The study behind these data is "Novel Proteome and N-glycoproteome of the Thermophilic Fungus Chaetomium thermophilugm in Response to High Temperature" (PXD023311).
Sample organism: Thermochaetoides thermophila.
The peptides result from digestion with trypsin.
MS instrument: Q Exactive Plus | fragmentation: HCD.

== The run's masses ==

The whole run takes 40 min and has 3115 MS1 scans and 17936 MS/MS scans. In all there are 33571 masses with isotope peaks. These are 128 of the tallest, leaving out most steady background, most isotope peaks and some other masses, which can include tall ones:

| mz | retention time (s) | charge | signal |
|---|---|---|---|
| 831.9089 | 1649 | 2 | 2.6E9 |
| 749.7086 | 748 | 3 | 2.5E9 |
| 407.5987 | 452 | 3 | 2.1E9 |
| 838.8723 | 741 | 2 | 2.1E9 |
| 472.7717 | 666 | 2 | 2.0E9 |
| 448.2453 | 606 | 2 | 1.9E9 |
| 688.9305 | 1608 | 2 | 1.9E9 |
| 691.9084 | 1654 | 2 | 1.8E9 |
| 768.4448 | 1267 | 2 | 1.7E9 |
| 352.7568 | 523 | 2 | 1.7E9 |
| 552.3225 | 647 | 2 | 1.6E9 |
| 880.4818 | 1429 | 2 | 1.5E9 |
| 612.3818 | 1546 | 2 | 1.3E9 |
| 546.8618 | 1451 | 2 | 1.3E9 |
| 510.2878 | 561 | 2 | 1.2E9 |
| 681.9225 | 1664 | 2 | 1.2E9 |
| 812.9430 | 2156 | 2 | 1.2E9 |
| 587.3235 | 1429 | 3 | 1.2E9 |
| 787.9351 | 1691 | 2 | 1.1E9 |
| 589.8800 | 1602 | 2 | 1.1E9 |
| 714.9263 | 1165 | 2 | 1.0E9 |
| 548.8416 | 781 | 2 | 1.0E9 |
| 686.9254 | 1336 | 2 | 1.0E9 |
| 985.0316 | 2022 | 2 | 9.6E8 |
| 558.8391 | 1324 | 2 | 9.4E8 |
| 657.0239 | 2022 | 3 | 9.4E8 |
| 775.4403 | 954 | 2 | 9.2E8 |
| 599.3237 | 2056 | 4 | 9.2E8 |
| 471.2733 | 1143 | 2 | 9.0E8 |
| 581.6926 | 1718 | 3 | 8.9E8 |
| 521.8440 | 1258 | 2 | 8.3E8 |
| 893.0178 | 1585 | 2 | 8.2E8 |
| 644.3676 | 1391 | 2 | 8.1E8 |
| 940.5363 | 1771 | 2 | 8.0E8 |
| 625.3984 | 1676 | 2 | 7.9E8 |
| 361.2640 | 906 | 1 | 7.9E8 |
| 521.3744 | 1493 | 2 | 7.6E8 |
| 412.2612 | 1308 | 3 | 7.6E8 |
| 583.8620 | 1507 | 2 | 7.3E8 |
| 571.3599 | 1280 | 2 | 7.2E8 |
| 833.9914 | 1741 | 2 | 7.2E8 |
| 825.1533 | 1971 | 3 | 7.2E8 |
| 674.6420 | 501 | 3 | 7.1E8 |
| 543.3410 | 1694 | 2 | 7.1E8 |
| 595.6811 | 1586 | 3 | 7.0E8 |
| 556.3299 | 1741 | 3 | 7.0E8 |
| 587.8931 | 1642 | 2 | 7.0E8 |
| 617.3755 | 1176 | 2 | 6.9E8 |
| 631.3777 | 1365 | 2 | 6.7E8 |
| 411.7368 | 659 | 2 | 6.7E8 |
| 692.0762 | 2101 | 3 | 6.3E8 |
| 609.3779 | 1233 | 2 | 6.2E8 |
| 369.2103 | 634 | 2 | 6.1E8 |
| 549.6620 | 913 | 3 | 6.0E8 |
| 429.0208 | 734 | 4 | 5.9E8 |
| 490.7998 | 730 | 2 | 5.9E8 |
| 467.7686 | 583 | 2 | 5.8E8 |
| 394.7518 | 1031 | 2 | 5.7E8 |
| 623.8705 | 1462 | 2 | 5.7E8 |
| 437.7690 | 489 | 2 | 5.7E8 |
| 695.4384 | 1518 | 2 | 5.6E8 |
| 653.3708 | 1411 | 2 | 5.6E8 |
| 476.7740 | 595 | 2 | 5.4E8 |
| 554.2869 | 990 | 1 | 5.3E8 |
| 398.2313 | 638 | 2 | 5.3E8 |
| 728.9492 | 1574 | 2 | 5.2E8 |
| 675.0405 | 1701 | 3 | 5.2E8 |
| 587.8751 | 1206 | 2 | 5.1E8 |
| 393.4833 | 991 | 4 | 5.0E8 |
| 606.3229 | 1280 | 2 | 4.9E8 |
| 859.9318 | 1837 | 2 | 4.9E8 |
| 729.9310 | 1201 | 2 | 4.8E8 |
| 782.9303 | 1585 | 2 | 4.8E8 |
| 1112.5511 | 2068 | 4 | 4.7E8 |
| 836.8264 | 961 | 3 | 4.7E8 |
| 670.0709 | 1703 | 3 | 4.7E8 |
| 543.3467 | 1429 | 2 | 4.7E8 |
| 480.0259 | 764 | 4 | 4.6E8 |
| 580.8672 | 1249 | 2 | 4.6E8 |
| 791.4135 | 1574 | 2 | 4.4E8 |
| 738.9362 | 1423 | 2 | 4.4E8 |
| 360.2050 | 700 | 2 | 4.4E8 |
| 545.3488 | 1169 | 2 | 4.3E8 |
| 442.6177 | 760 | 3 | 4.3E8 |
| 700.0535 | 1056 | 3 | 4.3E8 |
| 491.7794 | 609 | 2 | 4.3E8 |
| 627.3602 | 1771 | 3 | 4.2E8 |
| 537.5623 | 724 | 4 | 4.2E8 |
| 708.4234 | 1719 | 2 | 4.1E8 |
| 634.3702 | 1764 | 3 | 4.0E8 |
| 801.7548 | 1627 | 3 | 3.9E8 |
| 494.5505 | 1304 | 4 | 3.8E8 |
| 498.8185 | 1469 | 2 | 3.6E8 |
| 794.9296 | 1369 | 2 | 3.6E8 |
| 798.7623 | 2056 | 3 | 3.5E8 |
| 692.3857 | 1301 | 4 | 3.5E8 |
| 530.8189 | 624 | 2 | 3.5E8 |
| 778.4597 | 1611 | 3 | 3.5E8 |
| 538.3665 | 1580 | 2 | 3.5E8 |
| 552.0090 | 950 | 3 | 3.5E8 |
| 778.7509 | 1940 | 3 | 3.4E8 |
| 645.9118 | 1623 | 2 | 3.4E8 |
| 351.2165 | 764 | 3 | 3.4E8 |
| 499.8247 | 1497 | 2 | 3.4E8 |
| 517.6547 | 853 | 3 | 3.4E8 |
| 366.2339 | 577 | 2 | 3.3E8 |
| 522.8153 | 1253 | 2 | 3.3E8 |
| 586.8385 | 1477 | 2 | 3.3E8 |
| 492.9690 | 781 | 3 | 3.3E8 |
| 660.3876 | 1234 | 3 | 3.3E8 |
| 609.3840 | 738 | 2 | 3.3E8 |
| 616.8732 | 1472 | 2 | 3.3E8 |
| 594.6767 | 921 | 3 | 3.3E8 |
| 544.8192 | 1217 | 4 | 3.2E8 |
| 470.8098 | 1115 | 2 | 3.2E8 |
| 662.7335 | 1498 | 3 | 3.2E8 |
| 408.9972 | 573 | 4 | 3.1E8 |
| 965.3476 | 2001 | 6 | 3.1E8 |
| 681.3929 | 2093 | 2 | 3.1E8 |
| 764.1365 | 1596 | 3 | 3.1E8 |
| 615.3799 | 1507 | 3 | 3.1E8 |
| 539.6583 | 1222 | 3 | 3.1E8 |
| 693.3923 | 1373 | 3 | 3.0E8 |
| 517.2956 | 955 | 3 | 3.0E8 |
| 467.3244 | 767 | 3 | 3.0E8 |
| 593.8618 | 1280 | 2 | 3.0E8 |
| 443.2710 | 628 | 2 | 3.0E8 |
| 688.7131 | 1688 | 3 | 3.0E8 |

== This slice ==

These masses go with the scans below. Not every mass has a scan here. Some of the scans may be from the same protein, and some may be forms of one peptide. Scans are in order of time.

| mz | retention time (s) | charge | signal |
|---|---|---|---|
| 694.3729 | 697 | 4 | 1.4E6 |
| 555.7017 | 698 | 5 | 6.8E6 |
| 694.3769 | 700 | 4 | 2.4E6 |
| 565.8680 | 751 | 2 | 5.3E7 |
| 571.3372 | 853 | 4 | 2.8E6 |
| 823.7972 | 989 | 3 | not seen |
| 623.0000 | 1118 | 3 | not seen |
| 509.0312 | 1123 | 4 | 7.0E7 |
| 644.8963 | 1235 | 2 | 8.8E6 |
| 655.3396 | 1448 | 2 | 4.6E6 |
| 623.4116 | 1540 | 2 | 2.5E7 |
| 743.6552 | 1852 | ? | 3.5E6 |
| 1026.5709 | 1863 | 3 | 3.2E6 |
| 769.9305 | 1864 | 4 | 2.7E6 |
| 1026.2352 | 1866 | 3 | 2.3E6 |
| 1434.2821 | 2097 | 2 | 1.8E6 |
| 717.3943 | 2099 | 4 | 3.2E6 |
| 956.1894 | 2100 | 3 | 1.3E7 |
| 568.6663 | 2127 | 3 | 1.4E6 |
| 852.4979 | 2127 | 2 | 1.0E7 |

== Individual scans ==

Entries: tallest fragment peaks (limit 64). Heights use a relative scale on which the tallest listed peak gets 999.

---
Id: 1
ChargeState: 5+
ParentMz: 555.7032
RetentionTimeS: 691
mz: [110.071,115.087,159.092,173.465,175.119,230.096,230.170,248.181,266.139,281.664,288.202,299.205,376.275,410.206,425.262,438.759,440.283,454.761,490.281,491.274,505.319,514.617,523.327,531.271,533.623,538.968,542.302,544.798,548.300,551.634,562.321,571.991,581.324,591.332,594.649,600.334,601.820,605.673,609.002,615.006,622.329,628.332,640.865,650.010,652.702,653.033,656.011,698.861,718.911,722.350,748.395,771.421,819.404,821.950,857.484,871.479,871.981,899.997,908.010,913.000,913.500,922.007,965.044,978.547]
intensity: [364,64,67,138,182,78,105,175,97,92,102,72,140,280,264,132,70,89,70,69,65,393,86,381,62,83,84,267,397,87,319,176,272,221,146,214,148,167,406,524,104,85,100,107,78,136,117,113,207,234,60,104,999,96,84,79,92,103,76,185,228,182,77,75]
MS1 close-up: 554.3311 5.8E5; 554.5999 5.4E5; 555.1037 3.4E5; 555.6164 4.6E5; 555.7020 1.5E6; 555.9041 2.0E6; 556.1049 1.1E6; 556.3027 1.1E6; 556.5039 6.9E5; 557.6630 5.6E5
Assignments:
175.12	y_1 +R
288.20	y_2 +I
425.26	y_3 +H
562.32	y_4 +H
281.66	y_4²⁺
722.35	y_5 +C[+57.0215]
819.40	y_6 +P
410.21	y_6²⁺
454.76	b_7²⁺
490.28	b_8²⁺ +A
771.42	b_13²⁺
514.62	b_13³⁺
821.95	b_14²⁺ +T
548.30	b_14³⁺
871.48	b_15²⁺ +V
581.32	b_15³⁺
922.01	b_16²⁺ +T
615.01	b_16³⁺
978.55	b_17²⁺ +I
652.70	b_17³⁺
440.28	b_2-NH3
913.00	b_16-H2O²⁺
110.07	imm(H)
230.17	intact tag
653.03	b_17³⁺ isotope
871.98	b_15²⁺ isotope
913.50	b_16-H2O²⁺ isotope
Shortlist:
1) [+229.1629]-RAPAPGEAPRPPN[+0.9840]TVTIPC[+57.0215]HHIR (confidence 85%)
2) anything else (confidence 15%)

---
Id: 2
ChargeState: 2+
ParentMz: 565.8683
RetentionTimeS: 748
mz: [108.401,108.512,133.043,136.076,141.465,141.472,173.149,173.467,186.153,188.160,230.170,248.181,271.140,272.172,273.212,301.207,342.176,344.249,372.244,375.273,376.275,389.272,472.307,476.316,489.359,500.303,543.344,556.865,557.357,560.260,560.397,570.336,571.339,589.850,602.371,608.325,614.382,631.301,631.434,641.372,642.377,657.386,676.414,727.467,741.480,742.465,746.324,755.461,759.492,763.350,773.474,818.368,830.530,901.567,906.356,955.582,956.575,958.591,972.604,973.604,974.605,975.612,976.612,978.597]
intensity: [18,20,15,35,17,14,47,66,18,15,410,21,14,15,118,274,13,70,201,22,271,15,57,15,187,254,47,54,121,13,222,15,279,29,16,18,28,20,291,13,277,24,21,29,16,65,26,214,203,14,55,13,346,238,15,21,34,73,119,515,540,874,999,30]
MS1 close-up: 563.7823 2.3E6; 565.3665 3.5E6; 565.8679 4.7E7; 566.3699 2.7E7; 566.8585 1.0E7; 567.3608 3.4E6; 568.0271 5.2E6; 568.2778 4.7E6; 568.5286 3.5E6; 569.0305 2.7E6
Assignments:
376.28	y_1 +K[+229.1629]
489.36	y_2 +L
560.40	y_3 +A
631.43	y_4 +A
759.49	y_5 +Q
830.53	y_6 +A
301.21	b_1 +[+229.1629]-A
372.24	b_2 +A
500.30	b_3 +Q
571.34	b_4 +A
642.38	b_5 +A
755.46	b_6 +L
742.47	y_5-NH3
273.21	a_1
344.25	a_2
472.31	a_3
543.34	a_4
614.38	a_5
727.47	a_6
556.87	parent-H2O²⁺
557.36	parent-NH3²⁺
271.14	int(AQA)
342.18	int(AQAA)
230.17	intact tag
Shortlist:
1) [+229.1629]-AAQAALK[+229.1629] (confidence 99%)

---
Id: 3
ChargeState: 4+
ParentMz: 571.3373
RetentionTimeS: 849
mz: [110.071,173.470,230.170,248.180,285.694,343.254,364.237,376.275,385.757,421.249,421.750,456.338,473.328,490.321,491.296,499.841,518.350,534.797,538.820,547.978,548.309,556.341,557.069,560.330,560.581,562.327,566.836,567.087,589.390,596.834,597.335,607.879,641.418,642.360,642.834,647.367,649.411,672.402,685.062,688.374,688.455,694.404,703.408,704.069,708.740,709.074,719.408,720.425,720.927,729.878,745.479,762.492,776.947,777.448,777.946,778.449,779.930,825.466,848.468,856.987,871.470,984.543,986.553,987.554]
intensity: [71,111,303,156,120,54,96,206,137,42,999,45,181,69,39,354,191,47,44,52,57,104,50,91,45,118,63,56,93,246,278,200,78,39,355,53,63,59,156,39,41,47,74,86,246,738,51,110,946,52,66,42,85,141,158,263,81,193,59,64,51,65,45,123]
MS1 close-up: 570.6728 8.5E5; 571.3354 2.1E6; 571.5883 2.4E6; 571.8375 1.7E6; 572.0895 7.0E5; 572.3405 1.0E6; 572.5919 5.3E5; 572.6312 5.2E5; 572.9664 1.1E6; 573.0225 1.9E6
Assignments:
376.28	y_1 +K[+229.1629]
473.33	y_2 +P
285.69	y_3²⁺ +P
641.42	y_4 +A
499.84	y_5²⁺ +K[+229.1629]
607.88	y_7²⁺ +TD
672.40	y_8²⁺ +E
720.93	y_9²⁺ +P
647.37	y_13³⁺
343.25	b_1 +[+229.1629]-I
456.34	b_2 +I
364.24	b_4²⁺ +DR
421.75	b_5²⁺ +D
534.80	b_7²⁺ +PE
642.83	b_9²⁺ +TD
547.98	b_10³⁺ +K[+229.1629]
856.99	b_11²⁺ +A
825.47	b_5-NH3
848.47	b_11-NH3²⁺
566.84	parent-H2O⁴⁺
567.09	parent-NH3⁴⁺
871.47	int(PETDK[+229.1629]A)
230.17	intact tag
548.31	b_10³⁺ isotope
Shortlist:
1) [+229.1629]-IIDRDPETDK[+229.1629]APPK[+229.1629] (confidence 99%)

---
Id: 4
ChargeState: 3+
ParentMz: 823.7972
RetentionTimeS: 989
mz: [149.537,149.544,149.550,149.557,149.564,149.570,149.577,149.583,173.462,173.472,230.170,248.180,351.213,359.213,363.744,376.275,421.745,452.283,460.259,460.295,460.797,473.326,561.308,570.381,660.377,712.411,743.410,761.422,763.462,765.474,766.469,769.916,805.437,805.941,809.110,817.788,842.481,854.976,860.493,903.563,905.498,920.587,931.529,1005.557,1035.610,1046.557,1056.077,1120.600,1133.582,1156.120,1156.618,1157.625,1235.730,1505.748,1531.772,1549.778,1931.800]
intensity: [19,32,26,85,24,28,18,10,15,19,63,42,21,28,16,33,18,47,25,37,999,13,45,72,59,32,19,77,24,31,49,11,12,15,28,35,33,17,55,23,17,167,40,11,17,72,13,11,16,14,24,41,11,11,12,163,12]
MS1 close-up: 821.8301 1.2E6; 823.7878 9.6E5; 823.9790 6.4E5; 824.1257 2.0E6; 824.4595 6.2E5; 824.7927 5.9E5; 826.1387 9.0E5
Assignments:
376.28	y_1 +K[+229.1629]
473.33	y_2 +P
570.38	y_3 +P
363.74	y_4²⁺ +R
920.59	y_6 +PP
460.80	y_6²⁺
1035.61	y_7 +D
1235.73	y_9 +TV
712.41	y_11²⁺ +ST
769.92	y_12²⁺ +D
805.44	y_13²⁺ +A
854.98	y_14²⁺ +V
905.50	y_15²⁺ +T
1005.56	y_17²⁺ +TV
1056.08	y_18²⁺ +T
359.21	b_1 +[+229.1629]-E
460.26	b_2 +T
561.31	b_3 +T
660.38	b_4 +V
761.42	b_5 +T
860.49	b_6 +V
931.53	b_7 +A
1046.56	b_8 +D
1133.58	b_9 +S
1549.78	b_13
903.56	y_6-NH3
452.28	y_6-NH3²⁺
743.41	b_5-H2O
842.48	b_6-H2O
1531.77	b_13-H2O
817.79	parent-H2O³⁺
351.21	int(PPR)
230.17	intact tag
805.94	y_13²⁺ isotope
Shortlist:
1) [+229.1629]-ETTVTVADSTTVDPPRPPK[+229.1629] (confidence 90%)

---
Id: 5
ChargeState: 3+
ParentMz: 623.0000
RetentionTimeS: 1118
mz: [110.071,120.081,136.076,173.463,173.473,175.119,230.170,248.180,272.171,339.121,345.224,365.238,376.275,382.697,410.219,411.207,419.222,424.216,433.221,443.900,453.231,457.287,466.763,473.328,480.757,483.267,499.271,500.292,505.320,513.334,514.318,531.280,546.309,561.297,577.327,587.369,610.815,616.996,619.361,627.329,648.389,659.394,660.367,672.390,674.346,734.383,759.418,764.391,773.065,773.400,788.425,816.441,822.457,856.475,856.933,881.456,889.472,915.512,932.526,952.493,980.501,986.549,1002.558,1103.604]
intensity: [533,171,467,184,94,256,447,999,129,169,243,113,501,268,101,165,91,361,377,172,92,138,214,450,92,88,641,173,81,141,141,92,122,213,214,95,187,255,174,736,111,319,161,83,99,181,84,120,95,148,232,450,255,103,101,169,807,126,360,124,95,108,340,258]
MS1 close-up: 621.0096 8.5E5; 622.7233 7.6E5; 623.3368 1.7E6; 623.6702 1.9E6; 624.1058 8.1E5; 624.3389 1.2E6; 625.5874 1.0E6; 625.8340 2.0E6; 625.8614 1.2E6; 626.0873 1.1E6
Assignments:
175.12	y_1 +R
345.22	y_3 +AV
561.30	y_5 +TD
660.37	y_6 +V
788.43	y_7 +Q
889.47	y_8 +T
1002.56	y_9 +I
1103.60	y_10 +T
499.27	b_3 +[+229.1629]-GPN[+0.9840]
627.33	b_4 +Q
764.39	b_5 +H
382.70	b_5²⁺
433.22	b_6²⁺ +T
424.22	b_6-H2O²⁺
480.76	b_7-H2O²⁺
531.28	b_8-H2O²⁺
617.00	parent-H2O³⁺
110.07	imm(H)
230.17	intact tag
Shortlist:
1) [+229.1629]-GPN[+0.9840]QHTITQVTDAVR (confidence 95%)

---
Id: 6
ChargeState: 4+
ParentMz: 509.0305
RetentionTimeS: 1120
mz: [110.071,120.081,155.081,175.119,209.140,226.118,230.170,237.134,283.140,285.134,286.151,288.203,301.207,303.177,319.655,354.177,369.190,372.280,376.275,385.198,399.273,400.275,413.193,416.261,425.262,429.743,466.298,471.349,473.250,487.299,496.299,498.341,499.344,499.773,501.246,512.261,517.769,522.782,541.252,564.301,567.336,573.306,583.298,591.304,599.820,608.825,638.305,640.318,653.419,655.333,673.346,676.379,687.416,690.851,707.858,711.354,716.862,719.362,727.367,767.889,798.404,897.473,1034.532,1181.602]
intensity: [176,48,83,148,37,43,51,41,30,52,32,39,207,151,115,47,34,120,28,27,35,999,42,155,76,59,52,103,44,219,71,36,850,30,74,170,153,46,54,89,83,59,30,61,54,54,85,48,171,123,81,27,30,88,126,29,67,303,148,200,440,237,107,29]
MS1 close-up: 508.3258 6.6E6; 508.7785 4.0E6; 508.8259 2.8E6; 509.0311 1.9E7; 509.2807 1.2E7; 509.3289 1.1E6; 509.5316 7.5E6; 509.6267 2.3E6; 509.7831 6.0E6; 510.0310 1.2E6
Assignments:
175.12	y_1 +R
288.20	y_2 +L
425.26	y_3 +H
496.30	y_4 +A
567.34	y_5 +A
727.37	y_6 +C[+57.0215]
798.40	y_7 +A
897.47	y_8 +V
1034.53	y_9 +H
517.77	y_9²⁺
1181.60	y_10 +F
591.30	y_10²⁺
655.33	y_12²⁺ +GA
690.85	y_13²⁺ +A
719.36	y_14²⁺ +G
767.89	y_15²⁺ +P
512.26	y_15³⁺
301.21	b_1 +[+229.1629]-A
400.28	b_2 +V
499.34	b_3 +V
653.42	b_5 +PG
372.28	a_2
471.35	a_3
155.08	int(PG)
209.14	int(HV-CO)
226.12	int(PGA)
237.13	int(HV)
283.14	int(PGAG)
285.13	int(FH)
354.18	int(PGAGA)
413.19	int(GAFH)
501.25	int(PGAGAF)
110.07	imm(H)
120.08	imm(F)
230.17	intact tag
Shortlist:
1) [+229.1629]-AVVPGAGAFHVAC[+57.0215]AAHLR (confidence 99%)

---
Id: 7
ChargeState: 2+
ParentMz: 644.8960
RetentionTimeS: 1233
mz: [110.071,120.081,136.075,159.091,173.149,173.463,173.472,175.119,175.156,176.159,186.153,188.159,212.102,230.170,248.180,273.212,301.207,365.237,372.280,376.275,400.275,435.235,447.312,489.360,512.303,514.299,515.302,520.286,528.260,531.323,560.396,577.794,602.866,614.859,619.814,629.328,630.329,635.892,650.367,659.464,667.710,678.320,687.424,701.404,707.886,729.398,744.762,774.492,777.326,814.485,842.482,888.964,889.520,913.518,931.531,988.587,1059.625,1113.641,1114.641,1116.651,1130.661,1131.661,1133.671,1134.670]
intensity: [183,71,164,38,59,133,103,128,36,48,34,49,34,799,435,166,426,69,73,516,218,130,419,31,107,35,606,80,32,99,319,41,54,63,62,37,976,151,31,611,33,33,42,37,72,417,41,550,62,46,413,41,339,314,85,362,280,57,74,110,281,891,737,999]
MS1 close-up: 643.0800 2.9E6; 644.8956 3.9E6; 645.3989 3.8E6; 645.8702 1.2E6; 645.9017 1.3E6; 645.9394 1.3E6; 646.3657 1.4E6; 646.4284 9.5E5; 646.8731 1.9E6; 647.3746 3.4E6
Assignments:
376.28	y_1 +K[+229.1629]
447.31	y_2 +A
560.40	y_3 +L
659.46	y_4 +V
774.49	y_5 +D
889.52	y_6 +D
988.59	y_7 +V
301.21	b_1 +[+229.1629]-A
400.28	b_2 +V
515.30	b_3 +D
630.33	b_4 +D
729.40	b_5 +V
842.48	b_6 +L
913.52	b_7 +A
273.21	a_1
372.28	a_2
701.40	a_5
814.49	a_6
635.89	parent-H2O²⁺
230.17	intact tag
Shortlist:
1) [+229.1629]-AVDDVLAK[+229.1629] (confidence 99%)

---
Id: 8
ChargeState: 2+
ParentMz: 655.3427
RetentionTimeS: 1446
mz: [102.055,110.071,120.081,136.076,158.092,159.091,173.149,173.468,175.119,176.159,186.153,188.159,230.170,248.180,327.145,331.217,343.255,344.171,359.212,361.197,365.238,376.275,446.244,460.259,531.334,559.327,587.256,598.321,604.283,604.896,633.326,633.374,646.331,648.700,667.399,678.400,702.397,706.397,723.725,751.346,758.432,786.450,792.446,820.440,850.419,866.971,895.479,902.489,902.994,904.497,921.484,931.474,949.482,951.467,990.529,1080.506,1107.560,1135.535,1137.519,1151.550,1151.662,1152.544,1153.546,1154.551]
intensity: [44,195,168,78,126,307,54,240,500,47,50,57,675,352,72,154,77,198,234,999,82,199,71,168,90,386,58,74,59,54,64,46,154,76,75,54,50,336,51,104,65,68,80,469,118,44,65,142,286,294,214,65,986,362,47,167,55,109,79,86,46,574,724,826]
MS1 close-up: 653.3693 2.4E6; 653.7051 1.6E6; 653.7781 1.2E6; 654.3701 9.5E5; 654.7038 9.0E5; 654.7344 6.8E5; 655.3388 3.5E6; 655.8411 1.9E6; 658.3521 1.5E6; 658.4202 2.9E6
Assignments:
175.12	y_1 +R
361.20	y_2 +W
604.28	y_4 +NE
751.35	y_5 +F
850.42	y_6 +V
951.47	y_7 +T
359.21	b_1 +[+229.1629]-E
460.26	b_2 +T
559.33	b_3 +V
706.40	b_4 +F
820.44	b_5 +N
949.48	b_6 +E
158.09	y_1-NH3
344.17	y_2-NH3
587.26	y_4-NH3
931.47	b_6-H2O
331.22	a_1
531.33	a_3
678.40	a_4
792.45	a_5
921.48	a_6
646.33	parent-H2O²⁺
102.06	imm(E)
120.08	imm(F)
159.09	imm(W)
230.17	intact tag
Shortlist:
1) [+229.1629]-ETVFNEWR (confidence 99%)

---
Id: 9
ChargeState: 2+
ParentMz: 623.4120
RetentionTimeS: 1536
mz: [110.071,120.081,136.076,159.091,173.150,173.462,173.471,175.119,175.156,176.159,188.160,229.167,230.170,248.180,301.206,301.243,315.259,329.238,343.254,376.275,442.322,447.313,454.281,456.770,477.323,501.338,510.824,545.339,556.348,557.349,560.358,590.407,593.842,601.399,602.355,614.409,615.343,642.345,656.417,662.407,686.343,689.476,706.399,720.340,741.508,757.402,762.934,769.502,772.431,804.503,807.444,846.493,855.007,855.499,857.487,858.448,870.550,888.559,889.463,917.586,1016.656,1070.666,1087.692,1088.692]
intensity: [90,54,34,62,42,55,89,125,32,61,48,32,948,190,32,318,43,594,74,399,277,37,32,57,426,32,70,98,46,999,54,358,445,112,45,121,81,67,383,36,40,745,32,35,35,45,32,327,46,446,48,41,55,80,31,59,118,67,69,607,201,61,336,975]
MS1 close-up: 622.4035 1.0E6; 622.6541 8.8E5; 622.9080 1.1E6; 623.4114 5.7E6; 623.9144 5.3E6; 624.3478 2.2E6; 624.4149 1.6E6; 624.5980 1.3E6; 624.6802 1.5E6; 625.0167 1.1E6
Assignments:
376.28	y_1 +K[+229.1629]
477.32	y_2 +T
590.41	y_3 +I
689.48	y_4 +V
804.50	y_5 +D
917.59	y_6 +L
329.24	b_1 +[+229.1629]-V
442.32	b_2 +L
557.35	b_3 +D
656.42	b_4 +V
769.50	b_5 +I
870.55	b_6 +T
301.24	a_1
741.51	a_5
614.41	parent-H2O²⁺
230.17	intact tag
Shortlist:
1) [+229.1629]-VLDVITK[+229.1629] (confidence 99%)

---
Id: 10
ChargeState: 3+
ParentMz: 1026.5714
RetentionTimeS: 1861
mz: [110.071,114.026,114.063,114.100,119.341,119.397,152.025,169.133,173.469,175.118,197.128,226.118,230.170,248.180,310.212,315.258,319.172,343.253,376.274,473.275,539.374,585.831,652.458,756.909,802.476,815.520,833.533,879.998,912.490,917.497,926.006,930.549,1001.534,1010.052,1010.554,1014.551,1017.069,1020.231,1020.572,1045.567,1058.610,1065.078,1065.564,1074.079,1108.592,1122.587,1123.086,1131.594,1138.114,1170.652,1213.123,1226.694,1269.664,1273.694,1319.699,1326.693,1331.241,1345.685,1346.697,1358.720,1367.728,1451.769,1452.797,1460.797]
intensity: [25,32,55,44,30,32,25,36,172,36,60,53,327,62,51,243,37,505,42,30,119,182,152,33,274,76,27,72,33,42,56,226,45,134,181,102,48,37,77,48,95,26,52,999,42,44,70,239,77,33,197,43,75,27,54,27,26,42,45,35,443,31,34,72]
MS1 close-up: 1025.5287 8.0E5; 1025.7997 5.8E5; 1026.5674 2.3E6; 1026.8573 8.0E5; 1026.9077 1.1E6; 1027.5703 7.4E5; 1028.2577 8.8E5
Assignments:
175.12	y_1 +R
319.17	y_3 +SG
802.48	y_8
917.50	y_9 +D
1014.55	y_10 +P
1170.65	y_11 +R
585.83	y_11²⁺
756.91	y_15²⁺
926.01	y_18²⁺ +PQL
1010.05	y_20²⁺ +PA
1045.57	y_21²⁺ +A
1074.08	y_22²⁺ +G
1131.59	y_23²⁺ +N[+0.9840]
1213.12	y_24²⁺ +Y
1269.66	y_25²⁺ +L
1367.73	y_27²⁺ +PV
343.25	b_1 +[+229.1629]-L
539.37	b_3 +PV
652.46	b_4 +L
815.52	b_5 +Y
930.55	b_6 +N[+0.9840]
1058.61	b_8 +GA
1226.69	b_10 +PA
1138.11	b_20²⁺
1273.69	b_23²⁺ +SLA
1001.53	y_20-NH3²⁺
1065.08	y_22-H2O²⁺
1065.56	y_22-NH3²⁺
1122.59	y_23-H2O²⁺
1123.09	y_23-NH3²⁺
1358.72	y_27-H2O²⁺
315.26	a_1
1020.23	parent-H2O³⁺
169.13	int(PV-CO)
197.13	int(PV)
226.12	int(PQ)
310.21	int(PVL)
473.28	int(PVLY)
230.17	intact tag
1010.55	y_20²⁺ isotope
1020.57	parent-H2O³⁺ isotope
Shortlist:
1) [+229.1629]-LPVLYN[+0.9840]GAPAPQLGLGDRPDSLAIVSGR selected as M+1 (confidence 90%)

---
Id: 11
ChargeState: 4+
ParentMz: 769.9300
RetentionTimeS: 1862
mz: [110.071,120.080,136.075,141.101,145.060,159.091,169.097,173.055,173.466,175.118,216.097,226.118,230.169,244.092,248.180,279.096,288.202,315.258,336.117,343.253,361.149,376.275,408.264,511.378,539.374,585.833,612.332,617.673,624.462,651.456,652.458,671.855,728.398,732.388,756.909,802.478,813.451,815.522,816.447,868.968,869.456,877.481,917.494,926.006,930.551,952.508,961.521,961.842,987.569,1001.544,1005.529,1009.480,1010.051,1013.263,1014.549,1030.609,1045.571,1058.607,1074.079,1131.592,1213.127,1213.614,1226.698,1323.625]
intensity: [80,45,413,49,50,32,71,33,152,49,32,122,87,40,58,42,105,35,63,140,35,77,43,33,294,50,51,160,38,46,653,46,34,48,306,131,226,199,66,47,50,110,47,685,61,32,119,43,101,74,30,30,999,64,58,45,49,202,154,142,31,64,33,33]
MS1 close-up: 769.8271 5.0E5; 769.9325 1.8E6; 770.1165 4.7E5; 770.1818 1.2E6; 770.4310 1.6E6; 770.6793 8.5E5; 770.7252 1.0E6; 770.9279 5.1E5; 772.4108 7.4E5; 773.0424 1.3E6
Assignments:
175.12	y_1 +R
802.48	y_8
1014.55	y_10 +PD
585.83	y_11²⁺ +R
671.86	y_13²⁺ +GD
728.40	y_14²⁺ +L
756.91	y_15²⁺ +G
813.45	y_16²⁺ +L
877.48	y_17²⁺ +Q
926.01	y_18²⁺ +P
617.67	y_18³⁺
961.52	y_19²⁺ +A
1010.05	y_20²⁺ +P
1045.57	y_21²⁺ +A
1074.08	y_22²⁺ +G
1131.59	y_23²⁺ +N[+0.9840]
1213.13	y_24²⁺ +Y
343.25	b_1 +[+229.1629]-L
539.37	b_3 +PV
652.46	b_4 +L
815.52	b_5 +Y
930.55	b_6 +N[+0.9840]
987.57	b_7 +G
1058.61	b_8 +A
1226.70	b_10 +PA
868.97	y_17-NH3²⁺
1001.54	y_20-NH3²⁺
315.26	a_1
511.38	a_3
624.46	a_4
1030.61	a_8
141.10	int(AP-CO)
145.06	int(SG)
169.10	int(AP)
173.06	int(N[+0.9840]G)
226.12	int(PQ)
244.09	int(N[+0.9840]GA)
279.10	int(YN[+0.9840])
336.12	int(YN[+0.9840]G)
136.08	imm(Y)
230.17	intact tag
Shortlist:
1) [+229.1629]-LPVLYN[+0.9840]GAPAPQLGLGDRPDSLAIVSGR (confidence 99%)

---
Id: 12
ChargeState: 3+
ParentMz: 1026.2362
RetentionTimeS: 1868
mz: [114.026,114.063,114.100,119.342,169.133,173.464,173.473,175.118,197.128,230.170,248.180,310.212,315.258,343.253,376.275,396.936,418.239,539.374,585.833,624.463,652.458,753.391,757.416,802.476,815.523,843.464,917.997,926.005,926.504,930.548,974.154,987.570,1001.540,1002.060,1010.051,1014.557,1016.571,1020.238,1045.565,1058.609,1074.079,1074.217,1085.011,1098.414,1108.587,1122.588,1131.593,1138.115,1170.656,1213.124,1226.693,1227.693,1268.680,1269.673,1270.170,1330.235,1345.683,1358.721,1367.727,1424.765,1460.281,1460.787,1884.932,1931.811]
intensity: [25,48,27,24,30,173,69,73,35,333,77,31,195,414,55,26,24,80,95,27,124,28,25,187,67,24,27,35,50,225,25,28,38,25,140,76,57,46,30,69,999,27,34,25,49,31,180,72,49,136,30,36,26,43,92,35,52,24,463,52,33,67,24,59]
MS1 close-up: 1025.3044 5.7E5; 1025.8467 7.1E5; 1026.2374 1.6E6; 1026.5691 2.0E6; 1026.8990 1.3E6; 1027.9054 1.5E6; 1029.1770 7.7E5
Same neutral mass as scan 11, at another charge and at about the same time. Shared peaks include scan 11's y_10, y_11²⁺, y_18²⁺, y_20²⁺, y_21²⁺, y_22²⁺, y_23²⁺ and y_24²⁺.
Assignments:
175.12	y_1 +R
418.24	y_4 +VSG
802.48	y_8
1014.56	y_10 +PD
1170.66	y_11 +R
585.83	y_11²⁺
926.01	y_18²⁺
1010.05	y_20²⁺ +PA
1045.57	y_21²⁺ +A
1074.08	y_22²⁺ +G
1131.59	y_23²⁺ +N[+0.9840]
1213.12	y_24²⁺ +Y
1269.67	y_25²⁺ +L
1367.73	y_27²⁺ +PV
343.25	b_1 +[+229.1629]-L
539.37	b_3 +PV
652.46	b_4 +L
815.52	b_5 +Y
930.55	b_6 +N[+0.9840]
987.57	b_7 +G
1058.61	b_8 +A
1226.69	b_10 +PA
1138.12	b_20²⁺
1330.24	b_24²⁺
1001.54	y_20-NH3²⁺
1122.59	y_23-H2O²⁺
1358.72	y_27-H2O²⁺
315.26	a_1
624.46	a_4
1020.24	parent-H2O³⁺
169.13	int(PV-CO)
197.13	int(PV)
310.21	int(PVL)
230.17	intact tag
926.50	y_18²⁺ isotope
1227.69	b_10 isotope
1270.17	y_25²⁺ isotope
Shortlist:
1) [+229.1629]-LPVLYN[+0.9840]GAPAPQLGLGDRPDSLAIVSGR (confidence 90%)

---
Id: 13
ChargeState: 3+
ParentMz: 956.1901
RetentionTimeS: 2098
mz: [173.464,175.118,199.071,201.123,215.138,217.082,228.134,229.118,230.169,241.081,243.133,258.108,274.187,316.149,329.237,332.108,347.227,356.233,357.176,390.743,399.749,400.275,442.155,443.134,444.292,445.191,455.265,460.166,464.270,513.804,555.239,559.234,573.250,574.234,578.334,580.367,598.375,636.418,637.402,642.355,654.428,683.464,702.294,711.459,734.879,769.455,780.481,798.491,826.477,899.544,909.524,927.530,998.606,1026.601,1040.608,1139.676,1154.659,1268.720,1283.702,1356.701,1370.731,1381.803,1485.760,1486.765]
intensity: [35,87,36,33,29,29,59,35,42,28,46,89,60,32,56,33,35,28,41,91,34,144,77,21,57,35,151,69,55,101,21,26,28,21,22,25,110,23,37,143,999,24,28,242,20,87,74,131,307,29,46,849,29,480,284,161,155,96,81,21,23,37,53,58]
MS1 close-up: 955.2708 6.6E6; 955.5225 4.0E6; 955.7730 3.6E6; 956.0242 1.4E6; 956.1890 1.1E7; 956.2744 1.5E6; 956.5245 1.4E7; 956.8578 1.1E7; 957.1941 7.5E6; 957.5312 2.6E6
Assignments:
175.12	y_1 +R
274.19	y_2 +V
444.29	y_4 +GL
654.43	y_6 +PL
769.46	y_7 +D
826.48	y_8 +G
464.27	y_9²⁺ +T
1040.61	y_10 +L
1139.68	y_11 +V
1268.72	y_12 +E
1381.80	y_13 +L
329.24	b_1 +[+229.1629]-V
400.28	b_2 +A
598.38	b_4 +PT
711.46	b_5 +L
798.49	b_6 +S
927.53	b_7 +E
1026.60	b_8 +V
1154.66	b_9 +Q
1283.70	b_10 +E
1370.73	b_11 +S
1485.76	b_12 +D
637.40	y_6-NH3
455.27	y_9-H2O²⁺
580.37	b_4-H2O
780.48	b_6-H2O
909.52	b_7-H2O
683.46	a_5
899.54	a_7
998.61	a_8
199.07	int(SE-H2O)
201.12	int(LS)
215.14	int(TL)
217.08	int(SE)
228.13	int(VQ)
229.12	int(EV)
243.13	int(LE)
258.11	int(QE)
316.15	int(SEV)
332.11	int(ESD)
357.18	int(EVQ)
445.19	int(ESDL)
460.17	int(QESD)
230.17	intact tag
1486.77	b_12 isotope
Shortlist:
1) [+229.1629]-VAPTLSEVQESDLEVLTGDPLGLVR (confidence 99%)

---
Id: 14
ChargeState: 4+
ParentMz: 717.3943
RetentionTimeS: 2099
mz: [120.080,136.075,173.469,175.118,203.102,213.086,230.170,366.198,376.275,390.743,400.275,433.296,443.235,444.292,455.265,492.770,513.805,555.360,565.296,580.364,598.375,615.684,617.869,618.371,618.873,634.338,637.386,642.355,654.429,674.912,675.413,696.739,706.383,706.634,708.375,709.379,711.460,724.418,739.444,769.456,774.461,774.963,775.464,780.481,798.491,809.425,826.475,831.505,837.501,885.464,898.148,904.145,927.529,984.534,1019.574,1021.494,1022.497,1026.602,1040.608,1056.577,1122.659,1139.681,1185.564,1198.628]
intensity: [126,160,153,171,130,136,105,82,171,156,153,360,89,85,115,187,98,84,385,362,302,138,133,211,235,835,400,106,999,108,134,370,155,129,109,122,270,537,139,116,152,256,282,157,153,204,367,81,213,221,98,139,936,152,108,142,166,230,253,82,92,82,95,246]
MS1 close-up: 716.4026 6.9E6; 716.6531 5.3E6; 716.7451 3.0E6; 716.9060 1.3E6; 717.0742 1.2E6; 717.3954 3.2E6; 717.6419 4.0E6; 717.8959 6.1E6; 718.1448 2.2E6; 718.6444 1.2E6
Same neutral mass as scan 13, at another charge and at about the same time. Recurring here: scan 13's b_8, y_1, y_4, y_6, y_7, y_8, y_10 and y_11.
Assignments:
175.12	y_1 +R
444.29	y_4 +GLV
654.43	y_6 +PL
769.46	y_7 +D
826.48	y_8 +G
1040.61	y_10 +LT
1139.68	y_11 +V
400.28	b_2 +[+229.1629]-VA
598.38	b_4 +PT
711.46	b_5 +L
798.49	b_6 +S
927.53	b_7 +E
1026.60	b_8 +V
455.27	y_9-H2O²⁺
1122.66	y_11-NH3
580.36	b_4-H2O
780.48	b_6-H2O
230.17	intact tag
Shortlist:
1) [+229.1629]-VAPTLSEVQESDLEVLTGDPLGLVR (confidence 99%)

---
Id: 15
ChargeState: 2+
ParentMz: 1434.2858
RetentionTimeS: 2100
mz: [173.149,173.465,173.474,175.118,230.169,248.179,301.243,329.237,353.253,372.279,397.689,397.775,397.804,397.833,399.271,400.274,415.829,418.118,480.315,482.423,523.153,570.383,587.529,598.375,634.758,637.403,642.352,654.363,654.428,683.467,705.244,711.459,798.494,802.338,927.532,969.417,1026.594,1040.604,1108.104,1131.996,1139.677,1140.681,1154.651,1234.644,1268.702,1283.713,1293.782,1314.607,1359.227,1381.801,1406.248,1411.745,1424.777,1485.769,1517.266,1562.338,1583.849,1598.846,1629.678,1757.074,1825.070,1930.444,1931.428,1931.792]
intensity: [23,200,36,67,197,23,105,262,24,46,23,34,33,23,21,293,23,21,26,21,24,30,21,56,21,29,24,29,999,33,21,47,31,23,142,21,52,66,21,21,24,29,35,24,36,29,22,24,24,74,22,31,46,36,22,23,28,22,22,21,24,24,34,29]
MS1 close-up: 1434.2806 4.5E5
Assignments:
175.12	y_1 +R
654.43	y_6
1040.60	y_10
1139.68	y_11 +V
1268.70	y_12 +E
1381.80	y_13 +L
1583.85	y_15 +SD
329.24	b_1 +[+229.1629]-V
400.27	b_2 +A
598.38	b_4 +PT
711.46	b_5 +L
798.49	b_6 +S
927.53	b_7 +E
1026.59	b_8 +V
1154.65	b_9 +Q
1283.71	b_10 +E
1485.77	b_12 +SD
1598.85	b_13 +L
637.40	y_6-NH3
301.24	a_1
372.28	a_2
570.38	a_4
683.47	a_5
1424.78	parent-H2O²⁺
480.32	int(PLGLV)
230.17	intact tag
1140.68	y_11 isotope
Shortlist:
1) [+229.1629]-VAPTLSEVQESDLEVLTGDPLGLVR selected as M+1 (confidence 99%)

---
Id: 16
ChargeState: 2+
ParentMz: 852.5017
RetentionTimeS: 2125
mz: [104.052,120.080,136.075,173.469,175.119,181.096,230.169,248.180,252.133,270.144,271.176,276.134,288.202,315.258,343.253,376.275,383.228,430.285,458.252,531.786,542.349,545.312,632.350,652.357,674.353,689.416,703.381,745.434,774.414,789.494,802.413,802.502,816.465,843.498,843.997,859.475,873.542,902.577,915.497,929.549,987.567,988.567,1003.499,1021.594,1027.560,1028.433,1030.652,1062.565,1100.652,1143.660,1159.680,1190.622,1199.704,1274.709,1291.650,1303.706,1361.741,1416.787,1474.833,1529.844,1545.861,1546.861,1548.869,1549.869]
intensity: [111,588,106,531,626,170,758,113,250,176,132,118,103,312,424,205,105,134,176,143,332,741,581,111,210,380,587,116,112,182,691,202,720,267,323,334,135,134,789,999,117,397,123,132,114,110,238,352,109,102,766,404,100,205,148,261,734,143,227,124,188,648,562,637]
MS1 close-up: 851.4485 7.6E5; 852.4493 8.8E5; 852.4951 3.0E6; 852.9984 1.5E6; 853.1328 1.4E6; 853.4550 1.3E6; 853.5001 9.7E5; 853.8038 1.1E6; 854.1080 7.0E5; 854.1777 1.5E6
Assignments:
175.12	y_1 +R
288.20	y_2 +L
789.49	y_6
902.58	y_7 +I
1159.68	y_9 +EQ
1274.71	y_10 +D
1361.74	y_11 +S
343.25	b_1 +[+229.1629]-L
430.29	b_2 +S
545.31	b_3 +D
674.35	b_4 +E
802.41	b_5 +Q
915.50	b_6 +I
1062.57	b_7 +F
1190.62	b_8 +Q
1303.71	b_9 +L
1416.79	b_10 +L
271.18	y_2-NH3
315.26	a_1
774.41	a_5
843.50	parent-H2O²⁺
276.13	int(FQ)
120.08	imm(F)
230.17	intact tag
844.00	parent-H2O²⁺ isotope
Shortlist:
1) [+229.1629]-LSDEQIFQLLLR (confidence 90%)

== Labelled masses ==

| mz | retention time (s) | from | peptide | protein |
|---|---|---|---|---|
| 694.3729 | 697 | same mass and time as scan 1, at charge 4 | [+229.1629]-RAPAPGEAPRPPN[+0.9840]TVTIPC[+57.0215]HHIR | Putative woronin body protein (G0S1L2) |
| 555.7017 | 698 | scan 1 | [+229.1629]-RAPAPGEAPRPPN[+0.9840]TVTIPC[+57.0215]HHIR | Putative woronin body protein (G0S1L2) |
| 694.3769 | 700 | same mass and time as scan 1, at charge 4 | [+229.1629]-RAPAPGEAPRPPN[+0.9840]TVTIPC[+57.0215]HHIR | Putative woronin body protein (G0S1L2) |
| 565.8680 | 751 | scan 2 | [+229.1629]-AAQAALK[+229.1629] | U3 small nucleolar RNA-associated protein 13 C-terminal domain-containing protein (G0SG95) |
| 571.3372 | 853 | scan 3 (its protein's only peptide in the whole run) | [+229.1629]-IIDRDPETDK[+229.1629]APPK[+229.1629] | AB hydrolase-1 domain-containing protein (G0RXU9) (rests on one peptide) |
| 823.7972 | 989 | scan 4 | [+229.1629]-ETTVTVADSTTVDPPRPPK[+229.1629] | Putative woronin body protein (G0S1L2) |
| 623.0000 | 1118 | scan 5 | [+229.1629]-GPN[+0.9840]QHTITQVTDAVR | T-complex protein 1 subunit zeta (G0S2Z9) |
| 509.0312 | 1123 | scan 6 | [+229.1629]-AVVPGAGAFHVAC[+57.0215]AAHLR | T-complex protein 1 subunit zeta (G0S2Z9) |
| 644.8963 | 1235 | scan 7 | [+229.1629]-AVDDVLAK[+229.1629] | U3 small nucleolar RNA-associated protein 13 C-terminal domain-containing protein (G0SG95) |
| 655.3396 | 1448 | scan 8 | [+229.1629]-ETVFNEWR | Putative GTP binding protein (G0S131) |
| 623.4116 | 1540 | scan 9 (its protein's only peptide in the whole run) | [+229.1629]-VLDVITK[+229.1629] | aguA (rests on one peptide) |
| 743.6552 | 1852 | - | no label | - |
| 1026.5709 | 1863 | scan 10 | [+229.1629]-LPVLYN[+0.9840]GAPAPQLGLGDRPDSLAIVSGR selected as M+1 | Putative GTP binding protein (G0S131) |
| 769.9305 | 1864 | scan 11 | [+229.1629]-LPVLYN[+0.9840]GAPAPQLGLGDRPDSLAIVSGR | Putative GTP binding protein (G0S131) |
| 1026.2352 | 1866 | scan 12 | [+229.1629]-LPVLYN[+0.9840]GAPAPQLGLGDRPDSLAIVSGR | Putative GTP binding protein (G0S131) |
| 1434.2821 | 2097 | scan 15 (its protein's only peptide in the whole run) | [+229.1629]-VAPTLSEVQESDLEVLTGDPLGLVR selected as M+1 | Hydrolase-like protein (G0S5R2) (rests on one peptide) |
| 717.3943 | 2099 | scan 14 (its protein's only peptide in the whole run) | [+229.1629]-VAPTLSEVQESDLEVLTGDPLGLVR | Hydrolase-like protein (G0S5R2) (rests on one peptide) |
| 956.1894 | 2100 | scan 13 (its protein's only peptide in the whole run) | [+229.1629]-VAPTLSEVQESDLEVLTGDPLGLVR | Hydrolase-like protein (G0S5R2) (rests on one peptide) |
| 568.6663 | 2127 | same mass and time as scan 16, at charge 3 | [+229.1629]-LSDEQIFQLLLR | U3 small nucleolar RNA-associated protein 13 C-terminal domain-containing protein (G0SG95) |
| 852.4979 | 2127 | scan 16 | [+229.1629]-LSDEQIFQLLLR | U3 small nucleolar RNA-associated protein 13 C-terminal domain-containing protein (G0SG95) |

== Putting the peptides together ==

- Scans 1 and 4: 2 peptides of Putative woronin body protein (CTHT_0014000, G0S1L2, Chaetomium thermophilum). These scans cover residues 281-299 and 369-391 of its 527 residues.
- Scans 2, 7 and 16: 3 peptides of U3 small nucleolar RNA-associated protein 13 C-terminal domain-containing protein (CTHT_0065530, G0SG95, Chaetomium thermophilum). These scans cover residues 731-737 and 793-812 of its 912 residues.
- Scans 5 and 6: 2 peptides of T-complex protein 1 subunit zeta (CTHT_0019120, G0S2Z9, Chaetomium thermophilum). These scans cover residues 379-393 and 407-424 of its 546 residues.
- Scans 8, 10, 11 and 12: 2 peptides of Putative GTP binding protein (CTHT_0012160, G0S131, Chaetomium thermophilum). These scans cover residues 44-71 and 489-496 of its 525 residues.